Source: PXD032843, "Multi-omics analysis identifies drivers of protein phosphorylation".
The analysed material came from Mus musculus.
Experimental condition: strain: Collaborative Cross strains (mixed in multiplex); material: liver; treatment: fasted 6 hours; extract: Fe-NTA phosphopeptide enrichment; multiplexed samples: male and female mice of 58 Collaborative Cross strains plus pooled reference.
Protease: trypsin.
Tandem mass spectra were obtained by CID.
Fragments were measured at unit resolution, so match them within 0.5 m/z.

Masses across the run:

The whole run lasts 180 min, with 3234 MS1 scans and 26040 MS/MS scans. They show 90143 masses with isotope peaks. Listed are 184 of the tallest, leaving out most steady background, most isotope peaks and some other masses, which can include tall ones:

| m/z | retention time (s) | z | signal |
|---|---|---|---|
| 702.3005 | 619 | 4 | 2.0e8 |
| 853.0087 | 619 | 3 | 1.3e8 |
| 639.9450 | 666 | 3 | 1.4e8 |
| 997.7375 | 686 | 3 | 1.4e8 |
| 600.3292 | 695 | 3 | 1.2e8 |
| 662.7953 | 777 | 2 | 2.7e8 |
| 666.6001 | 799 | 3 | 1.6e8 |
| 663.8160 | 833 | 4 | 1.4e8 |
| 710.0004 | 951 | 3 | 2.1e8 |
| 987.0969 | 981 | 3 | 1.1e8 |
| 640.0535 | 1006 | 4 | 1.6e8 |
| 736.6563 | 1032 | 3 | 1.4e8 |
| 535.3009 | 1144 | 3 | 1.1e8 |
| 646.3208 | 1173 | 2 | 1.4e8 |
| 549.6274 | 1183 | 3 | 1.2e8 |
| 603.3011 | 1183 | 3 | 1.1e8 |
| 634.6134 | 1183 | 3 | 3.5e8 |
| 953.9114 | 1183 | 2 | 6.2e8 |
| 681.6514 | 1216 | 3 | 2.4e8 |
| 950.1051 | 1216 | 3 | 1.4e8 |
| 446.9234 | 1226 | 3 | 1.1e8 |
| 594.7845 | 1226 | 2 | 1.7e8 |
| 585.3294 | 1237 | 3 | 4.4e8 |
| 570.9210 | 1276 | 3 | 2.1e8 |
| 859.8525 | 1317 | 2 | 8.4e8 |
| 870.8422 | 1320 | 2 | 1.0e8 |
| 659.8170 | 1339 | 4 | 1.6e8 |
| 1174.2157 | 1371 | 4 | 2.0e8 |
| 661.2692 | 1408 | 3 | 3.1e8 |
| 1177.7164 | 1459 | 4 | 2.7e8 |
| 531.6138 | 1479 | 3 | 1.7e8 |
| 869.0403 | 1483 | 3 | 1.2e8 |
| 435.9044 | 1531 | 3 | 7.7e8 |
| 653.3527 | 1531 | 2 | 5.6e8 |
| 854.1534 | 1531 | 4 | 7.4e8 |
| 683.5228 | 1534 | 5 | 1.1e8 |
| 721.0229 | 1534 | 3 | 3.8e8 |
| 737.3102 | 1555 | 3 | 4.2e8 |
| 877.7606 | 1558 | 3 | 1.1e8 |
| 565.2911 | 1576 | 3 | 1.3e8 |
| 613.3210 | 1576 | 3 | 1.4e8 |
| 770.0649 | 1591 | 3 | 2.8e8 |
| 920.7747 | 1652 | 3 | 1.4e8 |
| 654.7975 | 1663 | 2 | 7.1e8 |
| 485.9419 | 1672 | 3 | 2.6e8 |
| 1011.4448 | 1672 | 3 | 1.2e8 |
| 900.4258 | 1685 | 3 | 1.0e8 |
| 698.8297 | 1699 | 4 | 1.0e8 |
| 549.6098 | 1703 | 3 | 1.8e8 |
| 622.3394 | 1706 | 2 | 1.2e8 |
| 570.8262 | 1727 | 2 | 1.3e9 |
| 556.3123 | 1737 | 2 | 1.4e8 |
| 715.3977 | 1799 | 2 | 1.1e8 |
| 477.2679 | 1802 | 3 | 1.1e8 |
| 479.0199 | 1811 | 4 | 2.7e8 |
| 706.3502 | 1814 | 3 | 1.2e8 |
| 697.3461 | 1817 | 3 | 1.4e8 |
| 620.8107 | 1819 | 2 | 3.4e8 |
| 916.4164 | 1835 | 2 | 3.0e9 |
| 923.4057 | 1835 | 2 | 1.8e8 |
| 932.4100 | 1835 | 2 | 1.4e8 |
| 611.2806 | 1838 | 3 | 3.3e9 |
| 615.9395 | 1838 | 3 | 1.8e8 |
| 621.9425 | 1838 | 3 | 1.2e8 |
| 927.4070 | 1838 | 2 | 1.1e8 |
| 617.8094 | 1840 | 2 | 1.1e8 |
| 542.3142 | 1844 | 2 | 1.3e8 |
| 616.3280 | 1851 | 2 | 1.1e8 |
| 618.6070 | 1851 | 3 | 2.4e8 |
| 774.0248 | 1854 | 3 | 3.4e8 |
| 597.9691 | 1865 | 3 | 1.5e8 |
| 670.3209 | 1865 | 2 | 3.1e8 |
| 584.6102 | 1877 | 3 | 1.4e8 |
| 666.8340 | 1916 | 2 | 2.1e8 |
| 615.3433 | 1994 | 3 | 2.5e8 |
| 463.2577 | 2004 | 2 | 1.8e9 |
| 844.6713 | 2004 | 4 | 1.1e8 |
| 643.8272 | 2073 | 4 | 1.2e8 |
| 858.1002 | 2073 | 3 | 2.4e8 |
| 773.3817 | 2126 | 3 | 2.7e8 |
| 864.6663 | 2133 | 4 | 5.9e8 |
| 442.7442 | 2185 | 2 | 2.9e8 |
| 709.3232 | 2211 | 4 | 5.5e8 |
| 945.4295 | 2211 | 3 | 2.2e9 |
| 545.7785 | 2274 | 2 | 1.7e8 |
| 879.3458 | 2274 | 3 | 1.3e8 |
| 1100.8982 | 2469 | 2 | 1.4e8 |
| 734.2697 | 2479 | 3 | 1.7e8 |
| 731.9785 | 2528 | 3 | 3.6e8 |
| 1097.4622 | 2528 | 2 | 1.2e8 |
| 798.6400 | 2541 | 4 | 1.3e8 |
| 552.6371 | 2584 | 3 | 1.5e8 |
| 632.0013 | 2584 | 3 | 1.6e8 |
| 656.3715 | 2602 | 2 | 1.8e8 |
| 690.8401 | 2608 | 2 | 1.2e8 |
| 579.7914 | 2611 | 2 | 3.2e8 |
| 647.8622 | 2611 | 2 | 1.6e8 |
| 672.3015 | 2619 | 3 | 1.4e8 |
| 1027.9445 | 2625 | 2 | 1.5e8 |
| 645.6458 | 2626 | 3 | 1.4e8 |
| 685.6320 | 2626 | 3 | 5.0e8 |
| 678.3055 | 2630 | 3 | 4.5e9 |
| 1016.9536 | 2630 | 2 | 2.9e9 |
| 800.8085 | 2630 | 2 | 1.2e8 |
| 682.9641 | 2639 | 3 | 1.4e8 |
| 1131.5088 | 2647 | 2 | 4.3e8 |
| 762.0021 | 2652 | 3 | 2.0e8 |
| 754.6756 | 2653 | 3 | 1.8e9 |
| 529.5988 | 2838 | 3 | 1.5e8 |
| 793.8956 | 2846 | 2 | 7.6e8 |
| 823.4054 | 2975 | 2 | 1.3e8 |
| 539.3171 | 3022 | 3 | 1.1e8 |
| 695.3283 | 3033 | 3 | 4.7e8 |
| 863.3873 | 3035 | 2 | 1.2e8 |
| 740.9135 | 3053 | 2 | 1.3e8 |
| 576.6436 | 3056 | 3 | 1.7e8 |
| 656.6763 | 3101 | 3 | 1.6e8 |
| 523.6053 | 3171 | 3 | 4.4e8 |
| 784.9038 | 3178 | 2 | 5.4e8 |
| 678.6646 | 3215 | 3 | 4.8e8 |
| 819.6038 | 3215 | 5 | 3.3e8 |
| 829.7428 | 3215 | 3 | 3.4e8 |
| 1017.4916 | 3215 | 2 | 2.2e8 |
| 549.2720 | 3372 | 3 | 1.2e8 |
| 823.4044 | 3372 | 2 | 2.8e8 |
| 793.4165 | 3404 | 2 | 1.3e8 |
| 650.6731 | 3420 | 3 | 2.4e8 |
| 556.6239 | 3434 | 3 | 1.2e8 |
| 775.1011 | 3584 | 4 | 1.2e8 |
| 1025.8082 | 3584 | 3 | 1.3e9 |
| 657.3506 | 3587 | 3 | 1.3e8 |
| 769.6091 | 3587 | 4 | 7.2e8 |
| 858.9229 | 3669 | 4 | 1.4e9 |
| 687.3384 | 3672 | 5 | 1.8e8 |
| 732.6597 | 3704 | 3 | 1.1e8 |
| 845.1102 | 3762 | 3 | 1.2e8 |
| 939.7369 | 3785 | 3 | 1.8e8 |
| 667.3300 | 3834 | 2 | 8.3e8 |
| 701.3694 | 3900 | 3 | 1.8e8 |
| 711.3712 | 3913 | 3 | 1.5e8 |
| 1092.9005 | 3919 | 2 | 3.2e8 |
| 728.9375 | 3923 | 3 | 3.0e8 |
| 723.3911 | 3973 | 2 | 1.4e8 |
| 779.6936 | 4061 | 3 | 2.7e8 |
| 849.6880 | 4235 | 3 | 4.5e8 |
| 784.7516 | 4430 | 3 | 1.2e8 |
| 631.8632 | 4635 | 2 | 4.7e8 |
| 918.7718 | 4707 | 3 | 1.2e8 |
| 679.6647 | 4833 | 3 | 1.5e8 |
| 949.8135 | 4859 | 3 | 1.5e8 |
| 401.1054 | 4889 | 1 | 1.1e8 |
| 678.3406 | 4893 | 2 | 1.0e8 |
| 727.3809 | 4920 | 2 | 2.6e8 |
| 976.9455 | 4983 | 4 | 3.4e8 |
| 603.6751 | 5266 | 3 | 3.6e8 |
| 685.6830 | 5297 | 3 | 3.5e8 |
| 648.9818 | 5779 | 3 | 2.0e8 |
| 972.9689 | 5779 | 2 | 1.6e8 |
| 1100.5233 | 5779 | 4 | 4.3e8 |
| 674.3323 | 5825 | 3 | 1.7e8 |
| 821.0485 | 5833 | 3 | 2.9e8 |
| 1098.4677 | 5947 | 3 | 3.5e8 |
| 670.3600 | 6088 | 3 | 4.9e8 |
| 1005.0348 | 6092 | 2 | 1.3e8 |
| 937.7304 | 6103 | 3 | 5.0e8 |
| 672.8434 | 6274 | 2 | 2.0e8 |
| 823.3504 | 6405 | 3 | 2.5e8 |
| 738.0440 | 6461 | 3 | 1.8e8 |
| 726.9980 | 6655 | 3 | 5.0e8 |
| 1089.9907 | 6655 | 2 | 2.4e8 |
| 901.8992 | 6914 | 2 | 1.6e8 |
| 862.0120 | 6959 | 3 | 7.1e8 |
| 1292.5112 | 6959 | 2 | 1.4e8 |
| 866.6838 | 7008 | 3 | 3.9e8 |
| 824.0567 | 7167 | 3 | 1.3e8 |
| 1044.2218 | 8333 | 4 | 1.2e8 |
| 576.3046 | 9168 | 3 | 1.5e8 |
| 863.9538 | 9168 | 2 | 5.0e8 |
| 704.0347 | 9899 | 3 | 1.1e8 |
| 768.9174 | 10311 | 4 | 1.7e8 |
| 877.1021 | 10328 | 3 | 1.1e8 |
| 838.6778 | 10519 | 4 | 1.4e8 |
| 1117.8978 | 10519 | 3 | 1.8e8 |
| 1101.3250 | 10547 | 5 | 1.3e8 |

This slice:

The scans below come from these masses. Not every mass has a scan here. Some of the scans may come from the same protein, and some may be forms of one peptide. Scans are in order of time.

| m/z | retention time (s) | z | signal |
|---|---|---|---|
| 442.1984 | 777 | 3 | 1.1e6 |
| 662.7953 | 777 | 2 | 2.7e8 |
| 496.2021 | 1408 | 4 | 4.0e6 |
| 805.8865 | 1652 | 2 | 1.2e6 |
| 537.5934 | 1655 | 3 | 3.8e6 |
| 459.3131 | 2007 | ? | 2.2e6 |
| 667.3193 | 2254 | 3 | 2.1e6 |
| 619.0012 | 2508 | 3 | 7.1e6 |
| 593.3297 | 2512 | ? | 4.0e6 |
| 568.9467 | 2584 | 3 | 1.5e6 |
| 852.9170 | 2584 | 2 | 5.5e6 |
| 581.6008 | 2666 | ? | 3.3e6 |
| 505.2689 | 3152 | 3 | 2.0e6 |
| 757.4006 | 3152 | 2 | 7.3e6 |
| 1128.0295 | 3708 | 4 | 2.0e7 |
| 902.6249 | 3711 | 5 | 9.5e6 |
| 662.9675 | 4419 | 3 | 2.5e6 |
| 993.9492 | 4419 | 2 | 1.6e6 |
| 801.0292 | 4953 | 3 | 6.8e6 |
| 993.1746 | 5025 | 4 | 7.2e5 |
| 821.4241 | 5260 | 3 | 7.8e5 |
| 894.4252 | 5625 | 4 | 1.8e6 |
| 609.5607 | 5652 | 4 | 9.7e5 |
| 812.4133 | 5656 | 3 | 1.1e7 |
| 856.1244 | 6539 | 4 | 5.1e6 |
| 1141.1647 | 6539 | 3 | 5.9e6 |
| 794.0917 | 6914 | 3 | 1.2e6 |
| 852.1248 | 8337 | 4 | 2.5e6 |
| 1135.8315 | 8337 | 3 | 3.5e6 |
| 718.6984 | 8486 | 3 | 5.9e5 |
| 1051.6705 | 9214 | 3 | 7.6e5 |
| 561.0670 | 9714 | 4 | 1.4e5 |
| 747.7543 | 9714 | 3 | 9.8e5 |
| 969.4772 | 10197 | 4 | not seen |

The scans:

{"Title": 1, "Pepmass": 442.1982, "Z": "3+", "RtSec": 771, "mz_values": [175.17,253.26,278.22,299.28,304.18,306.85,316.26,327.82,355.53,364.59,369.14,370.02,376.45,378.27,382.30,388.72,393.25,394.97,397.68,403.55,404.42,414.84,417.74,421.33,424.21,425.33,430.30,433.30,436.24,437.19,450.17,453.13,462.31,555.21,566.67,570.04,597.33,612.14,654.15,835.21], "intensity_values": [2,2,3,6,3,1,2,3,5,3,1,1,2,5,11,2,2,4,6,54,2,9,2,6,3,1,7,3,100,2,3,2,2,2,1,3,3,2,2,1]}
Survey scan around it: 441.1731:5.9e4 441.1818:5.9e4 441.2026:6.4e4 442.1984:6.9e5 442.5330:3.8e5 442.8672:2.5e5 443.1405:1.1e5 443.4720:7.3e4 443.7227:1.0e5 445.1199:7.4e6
Leading candidate: [+229.1629]-YGM[+15.9949]GTS[+79.9663]VER (good, 90%); [+229.1629]-YGM[+15.9949]GT[+79.9663]SVER (speculative, 5%)
Too few site-determining ions to place the modification firmly.
Fragment annotation (first sequence):
- 304.18: y2+
- 403.55: y3+
- 364.59: y6++
- 450.17: b2+
- 597.33: b3+
- 378.27: b5++
- 436.24: precursor-H2O+++
- 404.42: y3+ iso1

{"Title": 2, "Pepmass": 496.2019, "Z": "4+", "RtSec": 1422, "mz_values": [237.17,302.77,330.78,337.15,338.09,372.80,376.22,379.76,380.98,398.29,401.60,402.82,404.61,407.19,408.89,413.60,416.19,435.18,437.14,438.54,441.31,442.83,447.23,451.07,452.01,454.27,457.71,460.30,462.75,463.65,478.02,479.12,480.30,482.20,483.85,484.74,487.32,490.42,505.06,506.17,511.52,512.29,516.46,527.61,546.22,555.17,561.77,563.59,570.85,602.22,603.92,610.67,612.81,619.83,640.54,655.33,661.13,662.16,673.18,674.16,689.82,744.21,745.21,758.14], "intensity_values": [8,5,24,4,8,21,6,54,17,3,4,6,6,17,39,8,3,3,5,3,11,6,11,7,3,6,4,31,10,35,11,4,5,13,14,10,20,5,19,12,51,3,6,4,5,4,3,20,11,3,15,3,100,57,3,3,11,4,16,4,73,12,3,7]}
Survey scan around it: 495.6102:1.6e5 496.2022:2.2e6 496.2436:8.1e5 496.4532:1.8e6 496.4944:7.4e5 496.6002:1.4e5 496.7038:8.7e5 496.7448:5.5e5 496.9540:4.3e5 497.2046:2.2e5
Leading candidate: [+229.1629]-Y[+79.9663]HGHSMSDPGVS[+79.9663]YR (tentative, 55%); [+229.1629]-YHGHS[+79.9663]MSDPGVSY[+79.9663]R (speculative, 25%); [+229.1629]-YHGHS[+79.9663]MSDPGVS[+79.9663]YR (speculative, 10%); [+229.1629]-Y[+79.9663]HGHSMSDPGVSY[+79.9663]R (speculative, 5%)
Too few site-determining ions to place the modification firmly.
Fragment annotation (first sequence):
- 338.09: y2+
- 505.06: y3+
- 661.13: y5+
- 758.14: y6+
- 379.76: y6++
- 511.52: b6++
- 555.17: b7++
- 612.81: b8++
- 408.89: b8+++
- 441.31: b9+++
- 689.82: b10++
- 460.30: b10+++
- 407.19: y3-H3PO4+
- 603.92: b8-H2O++ or y4+
- 662.16: y5+ iso1

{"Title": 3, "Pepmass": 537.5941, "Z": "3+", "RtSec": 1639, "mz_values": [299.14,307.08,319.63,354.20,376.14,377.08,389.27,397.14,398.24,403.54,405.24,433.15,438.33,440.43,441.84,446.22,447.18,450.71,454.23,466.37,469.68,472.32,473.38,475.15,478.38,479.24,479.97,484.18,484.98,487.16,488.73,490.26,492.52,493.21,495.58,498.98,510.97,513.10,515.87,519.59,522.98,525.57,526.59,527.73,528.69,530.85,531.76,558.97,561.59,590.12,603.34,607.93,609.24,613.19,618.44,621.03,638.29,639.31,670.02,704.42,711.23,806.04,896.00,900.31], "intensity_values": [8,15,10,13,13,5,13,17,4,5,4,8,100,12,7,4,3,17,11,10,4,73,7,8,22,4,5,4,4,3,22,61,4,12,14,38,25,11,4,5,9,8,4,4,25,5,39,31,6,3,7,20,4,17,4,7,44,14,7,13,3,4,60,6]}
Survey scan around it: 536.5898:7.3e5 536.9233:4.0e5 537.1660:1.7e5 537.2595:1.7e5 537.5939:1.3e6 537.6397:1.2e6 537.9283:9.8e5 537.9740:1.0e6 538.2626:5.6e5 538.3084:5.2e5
Leading candidate: [+229.1629]-S[+79.9663]PGRVS[+79.9663]PPTPAR (good, 95%)
Fragment annotation:
- 638.29: y6+
- 319.63: y6++
- 530.85: y9++
- 607.93: y11++
- 397.14: b1+
- 438.33: b6-H3PO4++
- 478.38: b6-H2O++
- 670.02: b11-H3PO4++
- 466.37: a2+
- 558.97: y11-H3PO4++ or y10++
- 531.76: precursor-H2O+++
- 398.24: b1+ iso1
- 639.31: y6+ iso1

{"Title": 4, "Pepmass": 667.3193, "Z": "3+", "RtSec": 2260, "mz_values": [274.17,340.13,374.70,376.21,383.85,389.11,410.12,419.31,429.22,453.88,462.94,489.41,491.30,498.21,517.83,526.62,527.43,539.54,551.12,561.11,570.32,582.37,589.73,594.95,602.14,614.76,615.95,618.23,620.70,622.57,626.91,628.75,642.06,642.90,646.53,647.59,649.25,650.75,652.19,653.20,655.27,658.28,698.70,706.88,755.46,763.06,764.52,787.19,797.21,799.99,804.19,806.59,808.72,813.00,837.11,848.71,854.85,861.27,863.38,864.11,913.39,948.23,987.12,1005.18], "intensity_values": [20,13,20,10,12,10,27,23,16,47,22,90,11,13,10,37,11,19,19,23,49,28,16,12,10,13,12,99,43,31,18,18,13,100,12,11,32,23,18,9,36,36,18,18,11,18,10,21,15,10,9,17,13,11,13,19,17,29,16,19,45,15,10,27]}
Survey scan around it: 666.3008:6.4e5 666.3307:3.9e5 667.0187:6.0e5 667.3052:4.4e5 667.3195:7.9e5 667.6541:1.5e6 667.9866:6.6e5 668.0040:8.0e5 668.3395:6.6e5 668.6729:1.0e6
Leading candidate: [+229.1629]-HALQSASAGSGS[+79.9663]FTDVR (good, 85%); [+229.1629]-HALQSASAGSGSFT[+79.9663]DVR (speculative, 10%)
Too few site-determining ions to place the modification firmly.
Fragment annotation (first sequence):
- 274.17: y2+
- 389.11: y3+
- 804.19: y6+
- 861.27: y7+
- 948.23: y8+
- 1005.18: y9+
- 582.37: y11++
- 618.23: y12++
- 551.12: b3+
- 340.13: b4++
- 383.85: b5++
- 419.31: b6++
- 498.21: b8++
- 526.62: b9++
- 570.32: b10++
- 806.59: b14++
- 913.39: b16++
- 787.19: y6-NH3+
- 706.88: b13-H3PO4++

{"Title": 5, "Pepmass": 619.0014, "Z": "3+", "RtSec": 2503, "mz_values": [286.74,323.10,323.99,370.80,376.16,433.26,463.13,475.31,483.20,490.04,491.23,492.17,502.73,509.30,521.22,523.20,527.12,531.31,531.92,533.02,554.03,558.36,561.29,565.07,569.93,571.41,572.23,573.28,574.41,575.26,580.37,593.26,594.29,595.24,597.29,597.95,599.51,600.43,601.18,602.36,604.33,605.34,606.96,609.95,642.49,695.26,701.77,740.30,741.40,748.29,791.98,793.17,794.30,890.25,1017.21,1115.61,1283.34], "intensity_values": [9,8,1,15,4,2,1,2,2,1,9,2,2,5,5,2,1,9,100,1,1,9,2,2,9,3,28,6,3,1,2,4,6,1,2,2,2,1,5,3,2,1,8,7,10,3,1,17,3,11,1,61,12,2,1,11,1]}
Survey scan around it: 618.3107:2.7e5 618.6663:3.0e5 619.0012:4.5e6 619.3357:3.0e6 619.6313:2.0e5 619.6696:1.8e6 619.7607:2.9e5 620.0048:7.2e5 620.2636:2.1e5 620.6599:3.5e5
Leading candidate: [+229.1629]-NNS[+79.9663]PAPPQPAPVK[+229.1629] (firm, 99%)
Fragment annotation:
- 376.16: y1+
- 572.23: y3+
- 286.74: y3++
- 370.80: y5++
- 483.20: y7++
- 531.92: y8++
- 793.17: b5+
- 890.25: b6+
- 642.49: b10++
- 527.12: b3-H3PO4+
- 695.26: b5-H3PO4+
- 509.30: b8-H3PO4++
- 593.26: b10-H3PO4++
- 740.30: y5+ or b12++
- 573.28: y3+ iso1
- 794.30: b5+ iso1

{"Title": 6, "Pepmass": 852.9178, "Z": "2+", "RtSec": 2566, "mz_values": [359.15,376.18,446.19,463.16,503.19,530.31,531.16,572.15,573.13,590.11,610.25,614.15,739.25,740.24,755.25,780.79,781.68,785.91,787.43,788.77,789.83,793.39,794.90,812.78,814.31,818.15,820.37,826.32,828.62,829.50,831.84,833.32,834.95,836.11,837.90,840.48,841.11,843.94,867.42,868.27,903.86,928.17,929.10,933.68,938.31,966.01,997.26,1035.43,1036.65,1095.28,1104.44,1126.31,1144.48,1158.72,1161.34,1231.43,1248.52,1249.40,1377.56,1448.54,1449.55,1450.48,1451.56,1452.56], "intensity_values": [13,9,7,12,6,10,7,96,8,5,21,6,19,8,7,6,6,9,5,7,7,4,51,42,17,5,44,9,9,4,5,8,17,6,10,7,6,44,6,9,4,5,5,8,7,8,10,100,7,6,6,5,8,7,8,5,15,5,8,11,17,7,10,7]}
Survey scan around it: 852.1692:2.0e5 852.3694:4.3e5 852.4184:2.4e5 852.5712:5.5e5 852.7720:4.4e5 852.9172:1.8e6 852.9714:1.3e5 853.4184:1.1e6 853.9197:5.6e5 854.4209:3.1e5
Leading candidate: [+229.1629]-ESGS[+79.9663]PAQEFSK[+229.1629] (firm, 98%)
Fragment annotation:
- 376.18: y1+
- 463.16: y2+
- 610.25: y3+
- 739.25: y4+
- 867.42: y5+
- 1035.43: y7+
- 503.19: b3+
- 1095.28: b8+
- 1104.44: y8-H3PO4+
- 1161.34: y9-H3PO4+
- 1248.52: y10-H3PO4+
- 572.15: b4-H3PO4+
- 868.27: b7-H3PO4+
- 997.26: b8-H3PO4+
- 1144.48: b9-H3PO4+
- 1231.43: b10-H3PO4+
- 359.15: b1+ or y1-NH3+
- 843.94: precursor-H2O++
- 573.13: b4-H3PO4+ iso1
- 1249.40: y10-H3PO4+ iso1

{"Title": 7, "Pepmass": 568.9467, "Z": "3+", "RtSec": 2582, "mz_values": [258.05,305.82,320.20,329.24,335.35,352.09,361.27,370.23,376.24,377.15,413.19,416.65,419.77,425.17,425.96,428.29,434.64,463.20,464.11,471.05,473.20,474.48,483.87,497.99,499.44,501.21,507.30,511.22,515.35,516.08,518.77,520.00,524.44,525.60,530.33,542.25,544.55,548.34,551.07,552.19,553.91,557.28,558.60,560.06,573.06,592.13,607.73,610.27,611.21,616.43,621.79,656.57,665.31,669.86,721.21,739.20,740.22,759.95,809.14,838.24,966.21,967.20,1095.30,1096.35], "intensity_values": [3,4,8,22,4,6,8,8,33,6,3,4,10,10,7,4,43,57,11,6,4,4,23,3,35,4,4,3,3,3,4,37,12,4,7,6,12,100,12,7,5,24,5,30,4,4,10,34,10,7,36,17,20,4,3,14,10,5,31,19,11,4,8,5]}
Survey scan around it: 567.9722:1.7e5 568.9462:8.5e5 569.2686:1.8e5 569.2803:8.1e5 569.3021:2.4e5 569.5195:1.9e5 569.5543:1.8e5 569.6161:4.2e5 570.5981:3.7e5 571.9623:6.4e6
Same neutral mass as scan 6, at another charge and at about the same time. Recurring here: scan 6's b8+, y1+, y2+ and y3+.
Leading candidate: [+229.1629]-ESGS[+79.9663]PAQEFSK[+229.1629] (fair, 80%); [+229.1629]-ES[+79.9663]GSPAQEFSK[+229.1629] (speculative, 20%)
Too few site-determining ions to place the modification firmly.
Fragment annotation (first sequence):
- 376.24: y1+
- 463.20: y2+
- 610.27: y3+
- 838.24: b6+
- 419.77: b6++
- 966.21: b7+
- 483.87: b7++
- 1095.30: b8+
- 548.34: b8++
- 621.79: b9++
- 665.31: b10++
- 425.17: y5-H2O++
- 499.44: b8-H3PO4++
- 616.43: b10-H3PO4++
- 434.64: y5++ or b7-H3PO4++
- 739.20: y4+ or a5+
- 377.15: y1+ iso1
- 464.11: y2+ iso1
- 611.21: y3+ iso1
- 967.20: b7+ iso1
- 1096.35: b8+ iso1

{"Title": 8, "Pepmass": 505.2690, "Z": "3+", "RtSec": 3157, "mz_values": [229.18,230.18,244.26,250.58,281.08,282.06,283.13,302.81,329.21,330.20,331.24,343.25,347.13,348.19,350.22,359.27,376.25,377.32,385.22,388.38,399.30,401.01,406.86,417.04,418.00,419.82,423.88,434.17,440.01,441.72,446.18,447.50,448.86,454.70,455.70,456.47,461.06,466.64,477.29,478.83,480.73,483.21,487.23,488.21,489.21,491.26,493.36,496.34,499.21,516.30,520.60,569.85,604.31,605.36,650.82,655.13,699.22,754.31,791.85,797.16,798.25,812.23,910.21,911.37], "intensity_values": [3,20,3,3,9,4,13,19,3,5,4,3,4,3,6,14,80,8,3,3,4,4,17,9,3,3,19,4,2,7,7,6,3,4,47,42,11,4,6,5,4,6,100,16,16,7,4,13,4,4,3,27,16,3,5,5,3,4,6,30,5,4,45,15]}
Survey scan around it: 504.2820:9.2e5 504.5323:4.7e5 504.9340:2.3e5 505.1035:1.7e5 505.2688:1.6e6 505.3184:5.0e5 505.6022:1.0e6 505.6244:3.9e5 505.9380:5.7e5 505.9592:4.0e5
Leading candidate: [+229.1629]-AAS[+79.9663]EELVEK[+229.1629] (firm, 99%)
Fragment annotation:
- 376.25: y1+
- 604.31: y3+
- 302.81: y3++
- 359.27: y4++
- 423.88: y5++
- 797.16: b5+
- 910.21: b6+
- 455.70: b6++
- 569.85: b8++
- 487.23: y2-H2O+
- 406.86: b6-H3PO4++
- 496.34: b7-H2O++
- 377.32: y1+ iso1
- 605.36: y3+ iso1
- 798.25: b5+ iso1
- 911.37: b6+ iso1

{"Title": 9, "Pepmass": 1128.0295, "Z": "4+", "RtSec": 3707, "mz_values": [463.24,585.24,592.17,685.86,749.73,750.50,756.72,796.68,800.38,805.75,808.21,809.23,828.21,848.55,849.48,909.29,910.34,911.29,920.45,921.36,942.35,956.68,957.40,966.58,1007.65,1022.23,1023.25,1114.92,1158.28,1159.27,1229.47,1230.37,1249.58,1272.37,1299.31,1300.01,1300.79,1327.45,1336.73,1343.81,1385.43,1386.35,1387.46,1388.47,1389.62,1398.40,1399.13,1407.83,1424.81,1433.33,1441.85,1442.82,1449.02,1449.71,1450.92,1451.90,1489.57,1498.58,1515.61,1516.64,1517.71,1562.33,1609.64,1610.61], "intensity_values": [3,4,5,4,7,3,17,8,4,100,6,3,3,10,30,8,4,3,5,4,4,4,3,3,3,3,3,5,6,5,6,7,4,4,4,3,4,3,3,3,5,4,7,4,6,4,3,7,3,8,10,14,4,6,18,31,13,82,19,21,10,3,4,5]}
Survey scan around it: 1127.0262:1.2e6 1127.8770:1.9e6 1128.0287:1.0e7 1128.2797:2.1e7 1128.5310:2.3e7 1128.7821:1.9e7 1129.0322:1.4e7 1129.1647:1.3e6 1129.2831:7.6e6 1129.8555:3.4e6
Leading candidate: [+229.1629]-NIQQDNSEAGTQPQVQTDGQQTSQSPPS[+79.9663]PELTSEESK[+229.1629] (good, 90%)
Fragment annotation:
- 463.24: y2+
- 592.17: y3+
- 808.21: y5+
- 909.29: y6+
- 1609.64: y12+
- 805.75: y12++
- 848.55: y13++
- 585.24: b3+
- 828.21: b5+
- 942.35: b6+
- 1229.47: b9+
- 1387.46: b11+
- 1515.61: b12+
- 1450.92: b25++
- 756.72: y11++ or y12-H3PO4++
- 809.23: y5+ iso1
- 910.34: y6+ iso1
- 1388.47: b11+ iso1
- 1516.64: b12+ iso1

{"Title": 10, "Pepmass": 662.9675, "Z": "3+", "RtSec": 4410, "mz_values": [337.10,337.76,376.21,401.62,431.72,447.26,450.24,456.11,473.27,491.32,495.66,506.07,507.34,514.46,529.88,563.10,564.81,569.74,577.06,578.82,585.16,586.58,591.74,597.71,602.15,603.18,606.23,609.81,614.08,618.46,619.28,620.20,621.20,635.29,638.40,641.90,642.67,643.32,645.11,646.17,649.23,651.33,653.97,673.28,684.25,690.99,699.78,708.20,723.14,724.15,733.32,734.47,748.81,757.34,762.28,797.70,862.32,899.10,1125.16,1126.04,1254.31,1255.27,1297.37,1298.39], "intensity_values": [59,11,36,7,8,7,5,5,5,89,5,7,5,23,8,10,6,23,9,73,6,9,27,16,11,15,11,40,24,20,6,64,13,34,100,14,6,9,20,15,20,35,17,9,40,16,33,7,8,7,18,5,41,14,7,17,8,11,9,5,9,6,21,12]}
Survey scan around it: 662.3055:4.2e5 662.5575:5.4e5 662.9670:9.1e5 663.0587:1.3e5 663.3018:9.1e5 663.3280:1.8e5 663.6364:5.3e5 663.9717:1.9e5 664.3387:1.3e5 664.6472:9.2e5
Leading candidate: [+229.1629]-NAS[+79.9663]TS[+79.9663]FQELEDK[+229.1629] (fair, 70%); [+229.1629]-NAST[+79.9663]S[+79.9663]FQELEDK[+229.1629] (speculative, 20%); [+229.1629]-NAS[+79.9663]T[+79.9663]SFQELEDK[+229.1629] (speculative, 10%)
Too few site-determining ions to place the modification firmly.
Fragment annotation (first sequence):
- 376.21: y1+
- 491.32: y2+
- 620.20: y3+
- 733.32: y4+
- 862.32: y5+
- 431.72: y5++
- 495.66: y6++
- 569.74: y7++
- 1125.16: b7+
- 563.10: b7++
- 1254.31: b8+
- 684.25: b9++
- 748.81: b10++
- 473.27: y2-H2O+
- 603.18: y3-NH3+
- 585.16: b4-H3PO4+
- 450.24: b6-H3PO4++
- 514.46: b7-H3PO4++
- 578.82: b8-H3PO4++
- 635.29: b9-H3PO4++
- 699.78: b10-H3PO4++
- 757.34: b11-H3PO4++
- 621.20: y3+ iso1
- 734.47: y4+ iso1
- 1126.04: b7+ iso1
- 1255.27: b8+ iso1

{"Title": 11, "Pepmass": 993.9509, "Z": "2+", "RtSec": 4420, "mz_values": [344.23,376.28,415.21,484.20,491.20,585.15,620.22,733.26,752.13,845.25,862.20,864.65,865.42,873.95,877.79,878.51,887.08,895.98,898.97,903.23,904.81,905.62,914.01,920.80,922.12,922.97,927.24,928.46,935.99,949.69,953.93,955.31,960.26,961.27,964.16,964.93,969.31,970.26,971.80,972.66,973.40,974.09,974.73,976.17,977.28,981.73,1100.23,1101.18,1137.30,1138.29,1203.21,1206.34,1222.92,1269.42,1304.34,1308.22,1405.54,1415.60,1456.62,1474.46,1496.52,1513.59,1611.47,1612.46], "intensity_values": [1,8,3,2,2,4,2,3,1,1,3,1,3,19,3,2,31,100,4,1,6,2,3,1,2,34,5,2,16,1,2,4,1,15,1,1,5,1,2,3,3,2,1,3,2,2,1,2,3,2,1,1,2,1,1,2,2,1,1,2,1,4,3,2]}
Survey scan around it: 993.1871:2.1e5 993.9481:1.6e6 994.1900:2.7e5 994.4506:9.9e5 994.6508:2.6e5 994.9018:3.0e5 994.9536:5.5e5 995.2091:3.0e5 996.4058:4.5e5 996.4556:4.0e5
Leading candidate: [+229.1629]-NAS[+79.9663]TS[+79.9663]FQELEDK[+229.1629] (fair, 80%); [+229.1629]-NAST[+79.9663]S[+79.9663]FQELEDK[+229.1629] (speculative, 5%)
Too few site-determining ions to place the modification firmly.
Fragment annotation (first sequence):
- 376.28: y1+
- 491.20: y2+
- 733.26: y4+
- 862.20: y5+
- 1137.30: y7+
- 415.21: b2+
- 1611.47: b11+
- 973.40: y6-NH3+
- 1474.46: y10-H3PO4+
- 484.20: b3-H3PO4+
- 585.15: b4-H3PO4+
- 752.13: b5-H3PO4+
- 1269.42: b9-H3PO4+
- 1513.59: b11-H3PO4+
- 969.31: a6+
- 1138.29: y7+ iso1
- 1612.46: b11+ iso1

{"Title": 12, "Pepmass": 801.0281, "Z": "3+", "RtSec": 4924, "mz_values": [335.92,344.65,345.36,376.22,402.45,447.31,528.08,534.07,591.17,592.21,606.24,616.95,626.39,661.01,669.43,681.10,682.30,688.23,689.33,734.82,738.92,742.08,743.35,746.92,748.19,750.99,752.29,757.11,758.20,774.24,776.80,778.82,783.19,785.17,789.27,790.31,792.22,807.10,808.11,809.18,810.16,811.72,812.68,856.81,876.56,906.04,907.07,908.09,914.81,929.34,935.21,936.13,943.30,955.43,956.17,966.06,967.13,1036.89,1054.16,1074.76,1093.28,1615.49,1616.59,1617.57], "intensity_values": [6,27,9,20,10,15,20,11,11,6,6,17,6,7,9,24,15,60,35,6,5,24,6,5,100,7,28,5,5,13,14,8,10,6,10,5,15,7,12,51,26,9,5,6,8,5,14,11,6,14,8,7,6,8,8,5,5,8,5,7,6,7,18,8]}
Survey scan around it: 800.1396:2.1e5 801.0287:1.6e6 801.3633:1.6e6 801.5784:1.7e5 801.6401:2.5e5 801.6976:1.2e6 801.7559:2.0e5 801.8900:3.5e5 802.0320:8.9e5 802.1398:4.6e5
Leading candidate: not identified

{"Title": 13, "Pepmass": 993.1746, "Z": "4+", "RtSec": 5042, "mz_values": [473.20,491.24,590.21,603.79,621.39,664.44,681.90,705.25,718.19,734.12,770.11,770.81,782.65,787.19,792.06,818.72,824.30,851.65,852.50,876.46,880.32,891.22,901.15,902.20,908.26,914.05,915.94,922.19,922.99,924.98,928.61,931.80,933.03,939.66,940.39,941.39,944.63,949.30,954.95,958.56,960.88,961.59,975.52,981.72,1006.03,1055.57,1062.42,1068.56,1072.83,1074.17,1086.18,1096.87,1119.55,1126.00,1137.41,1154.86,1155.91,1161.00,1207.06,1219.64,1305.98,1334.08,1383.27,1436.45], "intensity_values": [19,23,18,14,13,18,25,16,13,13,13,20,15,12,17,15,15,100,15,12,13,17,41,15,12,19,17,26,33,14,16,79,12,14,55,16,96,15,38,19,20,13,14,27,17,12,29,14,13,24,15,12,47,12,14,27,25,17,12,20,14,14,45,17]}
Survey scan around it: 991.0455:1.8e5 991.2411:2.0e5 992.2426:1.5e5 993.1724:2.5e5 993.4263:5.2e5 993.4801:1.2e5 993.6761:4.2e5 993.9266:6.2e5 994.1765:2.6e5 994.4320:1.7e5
Leading candidate: [+229.1629]-VPTEEEDGS[+79.9663]S[+79.9663]LEADMEC[+57.0215]PNQRPTESSDVDK[+229.1629] (speculative, 35%); [+229.1629]-VPT[+79.9663]EEEDGSS[+79.9663]LEADMEC[+57.0215]PNQRPTESSDVDK[+229.1629] (speculative, 25%); [+229.1629]-VPT[+79.9663]EEEDGS[+79.9663]SLEADMEC[+57.0215]PNQRPTESSDVDK[+229.1629] (speculative, 20%)
Too few site-determining ions to place the modification firmly.
Fragment annotation (first sequence):
- 491.24: y2+
- 590.21: y3+
- 705.25: y4+
- 603.79: y9++
- 681.90: y10++
- 851.65: y13++
- 931.80: y14++
- 664.44: y15+++
- 1154.86: y18++
- 770.11: y18+++
- 473.20: y2-H2O+
- 1006.03: b16-H3PO4++
- 1126.00: b17-H2O++

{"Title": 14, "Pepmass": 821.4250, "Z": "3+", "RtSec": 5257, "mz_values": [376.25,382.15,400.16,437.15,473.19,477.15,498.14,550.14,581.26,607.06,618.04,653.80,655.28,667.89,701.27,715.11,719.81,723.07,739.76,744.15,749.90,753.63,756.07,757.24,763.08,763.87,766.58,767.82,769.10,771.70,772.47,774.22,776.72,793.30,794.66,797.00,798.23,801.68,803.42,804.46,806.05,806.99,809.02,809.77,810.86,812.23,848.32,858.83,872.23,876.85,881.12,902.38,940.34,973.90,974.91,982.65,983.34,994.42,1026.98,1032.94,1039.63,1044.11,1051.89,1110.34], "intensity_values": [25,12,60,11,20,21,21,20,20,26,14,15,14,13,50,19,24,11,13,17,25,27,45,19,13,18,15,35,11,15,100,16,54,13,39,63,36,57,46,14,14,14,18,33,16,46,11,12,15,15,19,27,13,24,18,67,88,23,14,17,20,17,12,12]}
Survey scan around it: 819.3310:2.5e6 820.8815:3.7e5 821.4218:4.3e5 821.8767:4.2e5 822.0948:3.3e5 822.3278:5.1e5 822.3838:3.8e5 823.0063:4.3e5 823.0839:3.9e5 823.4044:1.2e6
Leading candidate: [+229.1629]-ST[+79.9663]PDTELVTVAHSNPEVK[+229.1629] (good, 85%); [+229.1629]-S[+79.9663]TPDTELVTVAHSNPEVK[+229.1629] (speculative, 10%)
Too few site-determining ions to place the modification firmly.
Fragment annotation (first sequence):
- 376.25: y1+
- 701.27: y4+
- 902.38: y6+
- 1039.63: y7+
- 1110.34: y8+
- 876.85: y14++
- 983.34: y16++
- 498.14: b2+
- 940.34: b6+
- 994.42: b16++
- 1044.11: b17++
- 400.16: b2-H3PO4+
- 793.30: b5-H2O+
- 881.12: b15-H3PO4++ or b14++

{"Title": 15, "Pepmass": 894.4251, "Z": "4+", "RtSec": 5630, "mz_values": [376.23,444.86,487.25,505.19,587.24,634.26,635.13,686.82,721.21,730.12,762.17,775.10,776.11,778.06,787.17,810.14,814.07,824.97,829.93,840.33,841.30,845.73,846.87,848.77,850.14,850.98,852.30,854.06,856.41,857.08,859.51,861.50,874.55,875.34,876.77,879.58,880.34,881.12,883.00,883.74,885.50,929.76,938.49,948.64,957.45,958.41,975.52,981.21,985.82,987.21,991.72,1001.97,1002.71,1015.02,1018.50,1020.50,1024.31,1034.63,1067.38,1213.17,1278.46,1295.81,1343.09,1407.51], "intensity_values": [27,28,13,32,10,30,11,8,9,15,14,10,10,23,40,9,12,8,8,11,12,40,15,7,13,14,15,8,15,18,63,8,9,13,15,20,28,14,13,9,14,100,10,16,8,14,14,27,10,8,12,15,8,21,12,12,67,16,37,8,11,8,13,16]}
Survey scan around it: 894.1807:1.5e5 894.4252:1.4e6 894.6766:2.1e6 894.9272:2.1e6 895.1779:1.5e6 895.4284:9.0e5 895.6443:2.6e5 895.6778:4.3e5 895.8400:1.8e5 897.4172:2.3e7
Leading candidate: [+229.1629]-THGHLIPTGTQSLWVGNS[+79.9663]DEDEEQEEK[+229.1629] (good, 95%)
Fragment annotation:
- 376.23: y1+
- 505.19: y2+
- 634.26: y3+
- 762.17: y4+
- 1020.50: y6+
- 859.51: y12++
- 1001.97: y14++
- 1295.81: y20++
- 444.86: b6++
- 686.82: b11++
- 787.17: b13++
- 880.34: b14++
- 587.24: b14+++
- 929.76: b15++
- 958.41: b16++
- 1015.02: b17++
- 1278.46: b21++
- 1343.09: b22++
- 1407.51: b23++
- 981.21: b24+++
- 1024.31: b25+++
- 1067.38: b26+++
- 487.25: y2-H2O+
- 778.06: b13-H2O++
- 635.13: y3+ iso1

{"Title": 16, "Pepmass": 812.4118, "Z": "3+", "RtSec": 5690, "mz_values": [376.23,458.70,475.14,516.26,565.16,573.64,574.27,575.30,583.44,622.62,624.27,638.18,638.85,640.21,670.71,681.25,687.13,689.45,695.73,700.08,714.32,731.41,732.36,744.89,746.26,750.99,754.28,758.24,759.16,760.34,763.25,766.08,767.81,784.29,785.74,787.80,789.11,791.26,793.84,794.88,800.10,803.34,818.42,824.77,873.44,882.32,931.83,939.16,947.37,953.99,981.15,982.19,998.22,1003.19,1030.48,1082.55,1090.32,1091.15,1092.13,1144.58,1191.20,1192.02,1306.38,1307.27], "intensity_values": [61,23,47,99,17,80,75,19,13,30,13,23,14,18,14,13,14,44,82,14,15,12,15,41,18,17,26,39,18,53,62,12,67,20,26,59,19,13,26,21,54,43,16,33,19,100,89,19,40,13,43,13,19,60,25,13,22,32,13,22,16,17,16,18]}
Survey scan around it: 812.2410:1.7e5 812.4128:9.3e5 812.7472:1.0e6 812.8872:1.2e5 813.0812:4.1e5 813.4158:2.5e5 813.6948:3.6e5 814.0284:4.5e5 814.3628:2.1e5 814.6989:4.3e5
Leading candidate: [+229.1629]-LK[+229.1629]FS[+79.9663]DDEDEEDVVK[+229.1629] (firm, 99%)
Fragment annotation:
- 376.23: y1+
- 475.14: y2+
- 574.27: y3+
- 689.45: y4+
- 818.42: y5+
- 947.37: y6+
- 1306.38: y9+
- 565.16: b5++
- 622.62: b6++
- 687.13: b7++
- 744.89: b8++
- 981.15: b12++
- 1030.48: b13++
- 458.70: b4-H3PO4++
- 516.26: b5-H3PO4++
- 573.64: b6-H3PO4++
- 638.18: b7-H3PO4++
- 695.73: b8-H3PO4++
- 760.34: b9-H3PO4++
- 824.77: b10-H3PO4++
- 882.32: b11-H3PO4++
- 931.83: b12-H3PO4++ or b11++
- 575.30: y3+ iso1

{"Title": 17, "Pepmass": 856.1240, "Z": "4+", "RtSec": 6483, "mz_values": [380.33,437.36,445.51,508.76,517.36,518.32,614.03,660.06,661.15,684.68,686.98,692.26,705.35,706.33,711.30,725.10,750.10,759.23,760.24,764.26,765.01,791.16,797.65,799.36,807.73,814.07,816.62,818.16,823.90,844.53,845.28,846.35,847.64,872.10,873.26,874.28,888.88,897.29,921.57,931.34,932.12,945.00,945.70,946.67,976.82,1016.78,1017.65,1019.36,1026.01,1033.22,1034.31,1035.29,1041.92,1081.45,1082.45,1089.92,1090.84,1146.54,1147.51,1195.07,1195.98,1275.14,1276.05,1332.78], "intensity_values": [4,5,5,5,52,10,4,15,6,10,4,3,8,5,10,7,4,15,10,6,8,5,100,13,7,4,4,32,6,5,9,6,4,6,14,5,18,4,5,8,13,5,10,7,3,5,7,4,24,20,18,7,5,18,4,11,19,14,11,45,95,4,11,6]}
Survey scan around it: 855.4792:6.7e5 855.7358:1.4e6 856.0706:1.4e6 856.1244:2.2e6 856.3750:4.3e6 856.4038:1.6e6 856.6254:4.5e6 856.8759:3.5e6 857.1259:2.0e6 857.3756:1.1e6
Leading candidate: [+229.1629]-TNTNVNC[+57.0215]PIEC[+57.0215]FM[+15.9949]PLDVQADRDDS[+79.9663]RE (firm, 99%)
Fragment annotation:
- 945.70: y15++
- 1089.92: y17++
- 1146.54: y18++
- 1195.07: y19++
- 660.06: b4+
- 873.26: b6+
- 1033.22: b7+
- 517.36: b7++
- 845.28: a6+
- 759.23: b5+ or y6-H3PO4+
- 661.15: b4+ iso1

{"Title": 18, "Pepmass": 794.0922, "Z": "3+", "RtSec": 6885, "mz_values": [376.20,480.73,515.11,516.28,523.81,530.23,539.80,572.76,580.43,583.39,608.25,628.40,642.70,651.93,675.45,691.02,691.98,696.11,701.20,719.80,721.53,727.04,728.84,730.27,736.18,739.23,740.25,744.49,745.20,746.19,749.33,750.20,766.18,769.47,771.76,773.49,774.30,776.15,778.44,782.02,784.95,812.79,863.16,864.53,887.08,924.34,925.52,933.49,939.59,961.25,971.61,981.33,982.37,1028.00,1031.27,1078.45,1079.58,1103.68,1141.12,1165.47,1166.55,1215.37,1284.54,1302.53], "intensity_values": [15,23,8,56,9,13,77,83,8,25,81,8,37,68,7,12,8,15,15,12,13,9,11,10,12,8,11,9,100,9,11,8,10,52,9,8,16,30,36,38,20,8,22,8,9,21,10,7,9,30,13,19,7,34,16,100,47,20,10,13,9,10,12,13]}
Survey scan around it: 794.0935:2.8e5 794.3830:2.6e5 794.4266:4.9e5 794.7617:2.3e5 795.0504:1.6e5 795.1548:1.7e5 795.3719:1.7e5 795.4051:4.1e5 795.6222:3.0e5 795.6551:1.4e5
Leading candidate: [+229.1629]-SS[+79.9663]PAPNPALASPGPAQLQLVR (good, 90%); [+229.1629]-S[+79.9663]SPAPNPALASPGPAQLQLVR (speculative, 10%)
Too few site-determining ions to place the modification firmly.
Fragment annotation (first sequence):
- 515.11: y4+
- 628.40: y5+
- 924.34: y8+
- 981.33: y9+
- 1078.45: y10+
- 539.80: y10++
- 1165.47: y11+
- 583.39: y11++
- 675.45: y13++
- 863.16: b6+
- 1031.27: b8+
- 516.28: b8++
- 572.76: b9++
- 1215.37: b10+
- 608.25: b10++
- 1302.53: b11+
- 651.93: b11++
- 728.84: b13++
- 812.79: b15++
- 1103.68: b20++
- 739.23: y6-NH3+
- 642.70: b11-H2O++
- 719.80: b13-H2O++
- 925.52: y8+ iso1
- 982.37: y9+ iso1
- 1079.58: y10+ iso1
- 1166.55: y11+ iso1

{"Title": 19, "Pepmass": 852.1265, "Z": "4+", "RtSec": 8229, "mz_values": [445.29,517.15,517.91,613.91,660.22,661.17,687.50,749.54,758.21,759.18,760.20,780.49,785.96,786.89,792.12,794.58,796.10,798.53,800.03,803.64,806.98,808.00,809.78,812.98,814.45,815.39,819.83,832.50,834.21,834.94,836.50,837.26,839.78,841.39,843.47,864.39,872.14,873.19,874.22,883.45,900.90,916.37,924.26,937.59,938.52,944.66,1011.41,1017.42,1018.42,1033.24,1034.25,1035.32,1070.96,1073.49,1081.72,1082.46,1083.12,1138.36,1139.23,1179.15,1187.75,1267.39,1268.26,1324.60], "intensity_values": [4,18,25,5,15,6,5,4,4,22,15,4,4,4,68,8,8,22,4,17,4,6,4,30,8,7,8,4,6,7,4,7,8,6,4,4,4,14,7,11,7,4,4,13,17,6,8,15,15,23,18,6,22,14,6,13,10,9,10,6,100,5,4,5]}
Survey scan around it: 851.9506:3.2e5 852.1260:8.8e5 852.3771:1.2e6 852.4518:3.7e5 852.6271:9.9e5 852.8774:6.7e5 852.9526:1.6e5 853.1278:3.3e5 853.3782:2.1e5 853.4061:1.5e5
Relative to scan 17, the neutral mass is about 15.99 Da lighter. Recurring here: that scan's b4+, b6+, b7+ and b7++. Shifted by that mass, divided by the ion's charge: that scan's y15++ to 937.59, y17++ to 1081.72, y18++ to 1138.36.
Leading candidate: [+229.1629]-TNTNVNC[+57.0215]PIEC[+57.0215]FMPLDVQADRDDS[+79.9663]RE (firm, 99%)
Fragment annotation:
- 798.53: y13++
- 937.59: y15++
- 1017.42: y16++
- 1081.72: y17++
- 1138.36: y18++
- 792.12: y19+++
- 660.22: b4+
- 873.19: b6+
- 1033.24: b7+
- 517.15: b7++
- 759.18: b5+ or y6-H3PO4+
- 661.17: b4+ iso1
- 1034.25: b7+ iso1

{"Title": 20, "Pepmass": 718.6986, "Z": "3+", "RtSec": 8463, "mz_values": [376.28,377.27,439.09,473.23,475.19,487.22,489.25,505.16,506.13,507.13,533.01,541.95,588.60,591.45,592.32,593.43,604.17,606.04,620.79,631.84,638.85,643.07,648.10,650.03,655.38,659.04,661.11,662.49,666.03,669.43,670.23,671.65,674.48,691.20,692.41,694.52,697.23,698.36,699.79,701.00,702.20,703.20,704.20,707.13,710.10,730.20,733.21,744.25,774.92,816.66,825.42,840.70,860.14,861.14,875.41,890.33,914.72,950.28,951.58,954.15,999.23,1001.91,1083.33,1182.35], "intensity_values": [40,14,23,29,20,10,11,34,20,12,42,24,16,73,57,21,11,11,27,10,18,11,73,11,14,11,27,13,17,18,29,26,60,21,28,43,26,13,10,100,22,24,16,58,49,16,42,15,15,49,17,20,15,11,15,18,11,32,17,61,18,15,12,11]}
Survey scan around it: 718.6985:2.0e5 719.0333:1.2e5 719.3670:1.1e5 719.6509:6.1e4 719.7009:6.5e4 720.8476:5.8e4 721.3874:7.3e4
Leading candidate: [+229.1629]-EFSSPFSAVIST[+79.9663]SEK[+229.1629] (tentative, 40%); [+229.1629]-EFSSPFSAVIS[+79.9663]TSEK[+229.1629] (speculative, 35%); [+229.1629]-EFSSPFSAVISTS[+79.9663]EK[+229.1629] (speculative, 5%)
Too few site-determining ions to place the modification firmly.
Fragment annotation (first sequence):
- 376.28: y1+
- 505.16: y2+
- 541.95: b8++
- 591.45: b9++
- 648.10: b10++
- 875.41: y6-H3PO4+
- 533.01: b8-H2O++
- 733.21: b12-H3PO4++
- 487.22: y2-H2O+ or y6++
- 377.27: y1+ iso1

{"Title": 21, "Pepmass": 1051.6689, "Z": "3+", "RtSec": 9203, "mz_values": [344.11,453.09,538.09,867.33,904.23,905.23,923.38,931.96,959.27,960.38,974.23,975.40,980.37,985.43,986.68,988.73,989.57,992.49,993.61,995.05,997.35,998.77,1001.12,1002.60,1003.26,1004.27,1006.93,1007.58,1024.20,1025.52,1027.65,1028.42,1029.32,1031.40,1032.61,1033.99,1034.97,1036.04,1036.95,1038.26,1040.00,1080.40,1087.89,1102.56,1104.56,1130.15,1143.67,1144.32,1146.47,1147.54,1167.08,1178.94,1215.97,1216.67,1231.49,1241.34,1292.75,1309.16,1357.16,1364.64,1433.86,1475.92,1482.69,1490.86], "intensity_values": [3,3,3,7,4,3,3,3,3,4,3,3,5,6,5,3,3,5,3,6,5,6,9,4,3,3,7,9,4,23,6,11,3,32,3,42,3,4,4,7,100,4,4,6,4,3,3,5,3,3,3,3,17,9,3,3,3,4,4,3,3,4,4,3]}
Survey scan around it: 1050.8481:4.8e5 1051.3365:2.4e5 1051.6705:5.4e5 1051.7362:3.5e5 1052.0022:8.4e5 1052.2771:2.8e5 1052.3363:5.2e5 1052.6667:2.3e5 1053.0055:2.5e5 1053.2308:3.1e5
Leading candidate: none found

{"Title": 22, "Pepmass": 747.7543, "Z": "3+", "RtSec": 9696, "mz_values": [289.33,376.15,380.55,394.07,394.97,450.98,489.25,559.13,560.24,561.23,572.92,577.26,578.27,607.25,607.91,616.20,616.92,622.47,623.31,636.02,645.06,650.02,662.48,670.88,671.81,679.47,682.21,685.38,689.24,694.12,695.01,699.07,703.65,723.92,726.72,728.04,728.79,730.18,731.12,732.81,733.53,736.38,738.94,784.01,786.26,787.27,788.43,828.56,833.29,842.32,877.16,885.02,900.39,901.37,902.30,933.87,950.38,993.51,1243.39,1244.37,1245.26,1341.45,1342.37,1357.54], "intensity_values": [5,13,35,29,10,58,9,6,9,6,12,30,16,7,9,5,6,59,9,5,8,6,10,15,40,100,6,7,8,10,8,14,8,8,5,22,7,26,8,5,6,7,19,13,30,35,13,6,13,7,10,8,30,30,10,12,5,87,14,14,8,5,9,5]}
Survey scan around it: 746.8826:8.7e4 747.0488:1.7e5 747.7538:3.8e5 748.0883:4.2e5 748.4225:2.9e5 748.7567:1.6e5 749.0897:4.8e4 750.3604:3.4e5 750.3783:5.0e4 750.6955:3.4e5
Leading candidate: [+229.1629]-LPHPILPFSGS[+79.9663]PEALK[+229.1629] (good, 85%); [+229.1629]-LPHPILPFS[+79.9663]GSPEALK[+229.1629] (speculative, 10%)
Too few site-determining ions to place the modification firmly.
Fragment annotation (first sequence):
- 376.15: y1+
- 489.25: y2+
- 560.24: y3+
- 689.24: y4+
- 786.26: y5+
- 1244.37: y9+
- 1341.45: y10+
- 671.81: y10++
- 833.29: y13++
- 901.37: y14++
- 577.26: b3+
- 787.27: b5+
- 900.39: b6+
- 450.98: b6++
- 572.92: b8++
- 616.20: b9++
- 645.06: b10++
- 877.16: b14++
- 933.87: b15++
- 559.13: b3-H2O+
- 607.25: b9-H2O++
- 1357.54: b11-H3PO4+
- 679.47: b11-H3PO4++
- 394.07: b5++ or y5++
- 622.47: y9++ or y10-H3PO4++
- 784.01: y13-H3PO4++ or y12++
- 788.43: b5+ iso1
- 1245.26: y9+ iso1

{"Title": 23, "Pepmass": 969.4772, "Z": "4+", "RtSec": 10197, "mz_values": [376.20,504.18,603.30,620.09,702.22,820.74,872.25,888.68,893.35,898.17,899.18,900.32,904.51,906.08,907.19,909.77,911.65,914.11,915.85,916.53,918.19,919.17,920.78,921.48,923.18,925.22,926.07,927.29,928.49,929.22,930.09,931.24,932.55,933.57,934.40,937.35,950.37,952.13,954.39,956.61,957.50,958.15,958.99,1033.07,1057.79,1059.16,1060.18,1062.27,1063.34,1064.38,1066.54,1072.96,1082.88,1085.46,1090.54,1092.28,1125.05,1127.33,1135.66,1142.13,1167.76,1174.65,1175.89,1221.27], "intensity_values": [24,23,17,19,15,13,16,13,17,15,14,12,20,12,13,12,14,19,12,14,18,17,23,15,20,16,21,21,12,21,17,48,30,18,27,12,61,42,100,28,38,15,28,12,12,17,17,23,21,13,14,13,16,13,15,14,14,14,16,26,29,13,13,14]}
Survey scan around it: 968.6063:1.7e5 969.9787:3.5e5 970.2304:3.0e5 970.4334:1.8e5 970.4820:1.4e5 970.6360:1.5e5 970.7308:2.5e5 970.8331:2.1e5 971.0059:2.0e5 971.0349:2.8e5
Leading candidate: [+229.1629]-SPPM[+15.9949]EM[+15.9949]QPPVS[+79.9663]PQQSEC[+57.0215]NPVGALQELVVQK[+229.1629] (tentative, 60%); [+229.1629]-SPPM[+15.9949]EM[+15.9949]QPPVSPQQS[+79.9663]EC[+57.0215]NPVGALQELVVQK[+229.1629] (speculative, 10%); [+229.1629]-S[+79.9663]PPM[+15.9949]EM[+15.9949]QPPVSPQQSEC[+57.0215]NPVGALQELVVQK[+229.1629] (speculative, 10%)
Too few site-determining ions to place the modification firmly.
Fragment annotation (first sequence):
- 376.20: y1+
- 504.18: y2+
- 603.30: y3+
- 702.22: y4+
- 957.50: y15++
- 934.40: b6+
- 1062.27: b7+

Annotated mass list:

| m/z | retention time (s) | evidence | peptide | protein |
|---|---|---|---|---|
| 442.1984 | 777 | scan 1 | [+229.1629]-YGM[+15.9949]GTS[+79.9663]VER (site uncertain) | Pdha1 |
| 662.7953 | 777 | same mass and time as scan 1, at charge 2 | [+229.1629]-YGM[+15.9949]GTS[+79.9663]VER (site uncertain) | Pdha1 |
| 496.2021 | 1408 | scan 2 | [+229.1629]-Y[+79.9663]HGHSMSDPGVS[+79.9663]YR (site uncertain) | Pdha1 |
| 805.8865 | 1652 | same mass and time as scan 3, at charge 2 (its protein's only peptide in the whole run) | [+229.1629]-S[+79.9663]PGRVS[+79.9663]PPTPAR | Kat8 (rests on one peptide) |
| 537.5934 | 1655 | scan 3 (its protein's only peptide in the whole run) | [+229.1629]-S[+79.9663]PGRVS[+79.9663]PPTPAR | Kat8 (rests on one peptide) |
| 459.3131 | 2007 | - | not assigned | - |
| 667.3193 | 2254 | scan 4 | [+229.1629]-HALQSASAGSGS[+79.9663]FTDVR (site uncertain) | Fn1 |
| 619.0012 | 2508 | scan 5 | [+229.1629]-NNS[+79.9663]PAPPQPAPVK[+229.1629] | Cdk12 |
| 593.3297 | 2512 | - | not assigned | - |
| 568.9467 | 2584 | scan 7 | [+229.1629]-ESGS[+79.9663]PAQEFSK[+229.1629] (site uncertain) | Prrc2b |
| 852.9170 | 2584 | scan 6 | [+229.1629]-ESGS[+79.9663]PAQEFSK[+229.1629] | Prrc2b |
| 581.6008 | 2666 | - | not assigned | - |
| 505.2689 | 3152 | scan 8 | [+229.1629]-AAS[+79.9663]EELVEK[+229.1629] | Fgd6 |
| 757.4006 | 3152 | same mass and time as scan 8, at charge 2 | [+229.1629]-AAS[+79.9663]EELVEK[+229.1629] | Fgd6 |
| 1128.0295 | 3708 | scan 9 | [+229.1629]-NIQQDNSEAGTQPQVQTDGQQTSQSPPS[+79.9663]PELTSEESK[+229.1629] | Hsph1 |
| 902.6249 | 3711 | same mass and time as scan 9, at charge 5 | [+229.1629]-NIQQDNSEAGTQPQVQTDGQQTSQSPPS[+79.9663]PELTSEESK[+229.1629] | Hsph1 |
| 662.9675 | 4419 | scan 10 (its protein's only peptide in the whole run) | [+229.1629]-NAS[+79.9663]TS[+79.9663]FQELEDK[+229.1629] (site uncertain) | Dnajc2 (rests on one peptide) |
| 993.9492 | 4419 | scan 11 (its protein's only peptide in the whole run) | [+229.1629]-NAS[+79.9663]TS[+79.9663]FQELEDK[+229.1629] (site uncertain) | Dnajc2 (rests on one peptide) |
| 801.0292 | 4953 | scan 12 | not assigned | - |
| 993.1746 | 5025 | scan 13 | [+229.1629]-VPTEEEDGS[+79.9663]S[+79.9663]LEADMEC[+57.0215]PNQRPTESSDVDK[+229.1629] (site uncertain) | Hsph1 |
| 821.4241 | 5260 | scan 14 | [+229.1629]-ST[+79.9663]PDTELVTVAHSNPEVK[+229.1629] (site uncertain) | Cdk12 |
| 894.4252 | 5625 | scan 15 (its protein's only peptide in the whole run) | [+229.1629]-THGHLIPTGTQSLWVGNS[+79.9663]DEDEEQEEK[+229.1629] | Ankrd49 (rests on one peptide) |
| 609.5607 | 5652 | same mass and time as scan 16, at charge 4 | [+229.1629]-LK[+229.1629]FS[+79.9663]DDEDEEDVVK[+229.1629] | Prrc2b |
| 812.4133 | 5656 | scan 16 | [+229.1629]-LK[+229.1629]FS[+79.9663]DDEDEEDVVK[+229.1629] | Prrc2b |
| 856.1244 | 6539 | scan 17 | [+229.1629]-TNTNVNC[+57.0215]PIEC[+57.0215]FM[+15.9949]PLDVQADRDDS[+79.9663]RE | Fn1 |
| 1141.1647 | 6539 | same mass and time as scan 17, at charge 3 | [+229.1629]-TNTNVNC[+57.0215]PIEC[+57.0215]FM[+15.9949]PLDVQADRDDS[+79.9663]RE | Fn1 |
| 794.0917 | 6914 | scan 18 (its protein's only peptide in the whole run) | [+229.1629]-SS[+79.9663]PAPNPALASPGPAQLQLVR (site uncertain) | Kank3 (rests on one peptide) |
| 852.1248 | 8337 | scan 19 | [+229.1629]-TNTNVNC[+57.0215]PIEC[+57.0215]FMPLDVQADRDDS[+79.9663]RE | Fn1 |
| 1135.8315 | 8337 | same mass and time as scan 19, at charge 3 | [+229.1629]-TNTNVNC[+57.0215]PIEC[+57.0215]FMPLDVQADRDDS[+79.9663]RE | Fn1 |
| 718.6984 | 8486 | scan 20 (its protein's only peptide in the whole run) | [+229.1629]-EFSSPFSAVIST[+79.9663]SEK[+229.1629] (site uncertain) | Inpp1 (rests on one peptide) |
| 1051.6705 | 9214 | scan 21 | not assigned | - |
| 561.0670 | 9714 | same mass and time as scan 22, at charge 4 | [+229.1629]-LPHPILPFSGS[+79.9663]PEALK[+229.1629] (site uncertain) | Fgd6 |
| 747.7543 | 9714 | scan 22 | [+229.1629]-LPHPILPFSGS[+79.9663]PEALK[+229.1629] (site uncertain) | Fgd6 |
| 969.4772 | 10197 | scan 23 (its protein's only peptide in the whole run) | [+229.1629]-SPPM[+15.9949]EM[+15.9949]QPPVS[+79.9663]PQQSEC[+57.0215]NPVGALQELVVQK[+229.1629] (uncertain) | Tarbp2, if the peptide is right (rests on one peptide) |

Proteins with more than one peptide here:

- Scans 1 and 2: 2 peptides of Pyruvate dehydrogenase E1 component subunit alpha, somatic form, mitochondrial (Pdha1, P35486). These scans cover residues 227-235 and 289-302 of its 390 residues.
- Scans 4, 17 and 19: 2 peptides of Fibronectin (Fn1, P11276). These scans cover residues 274-290 and 2452-2477 of its 2477 residues.
- Scans 5 and 14: 2 peptides of Cyclin-dependent kinase 12 (Cdk12, Q14AX6). These scans cover residues 453-470 and 1077-1089 of its 1484 residues.
- Scans 6, 7 and 16: 2 peptides of Proline-rich coiled-coil 2B (Prrc2b, F8WHT3). These scans cover residues 384-397 and 618-628 of its 2230 residues.
- Scans 8 and 22: 2 peptides of FYVE, RhoGEF and PH domain-containing protein 6 (Fgd6, Q69ZL1). These scans cover residues 492-500 and 547-562 of its 1399 residues.
- Scans 9 and 13: 2 peptides of Heat shock protein 105 kDa (Hsph1, Q61699). These scans cover residues 501-567 of its 858 residues.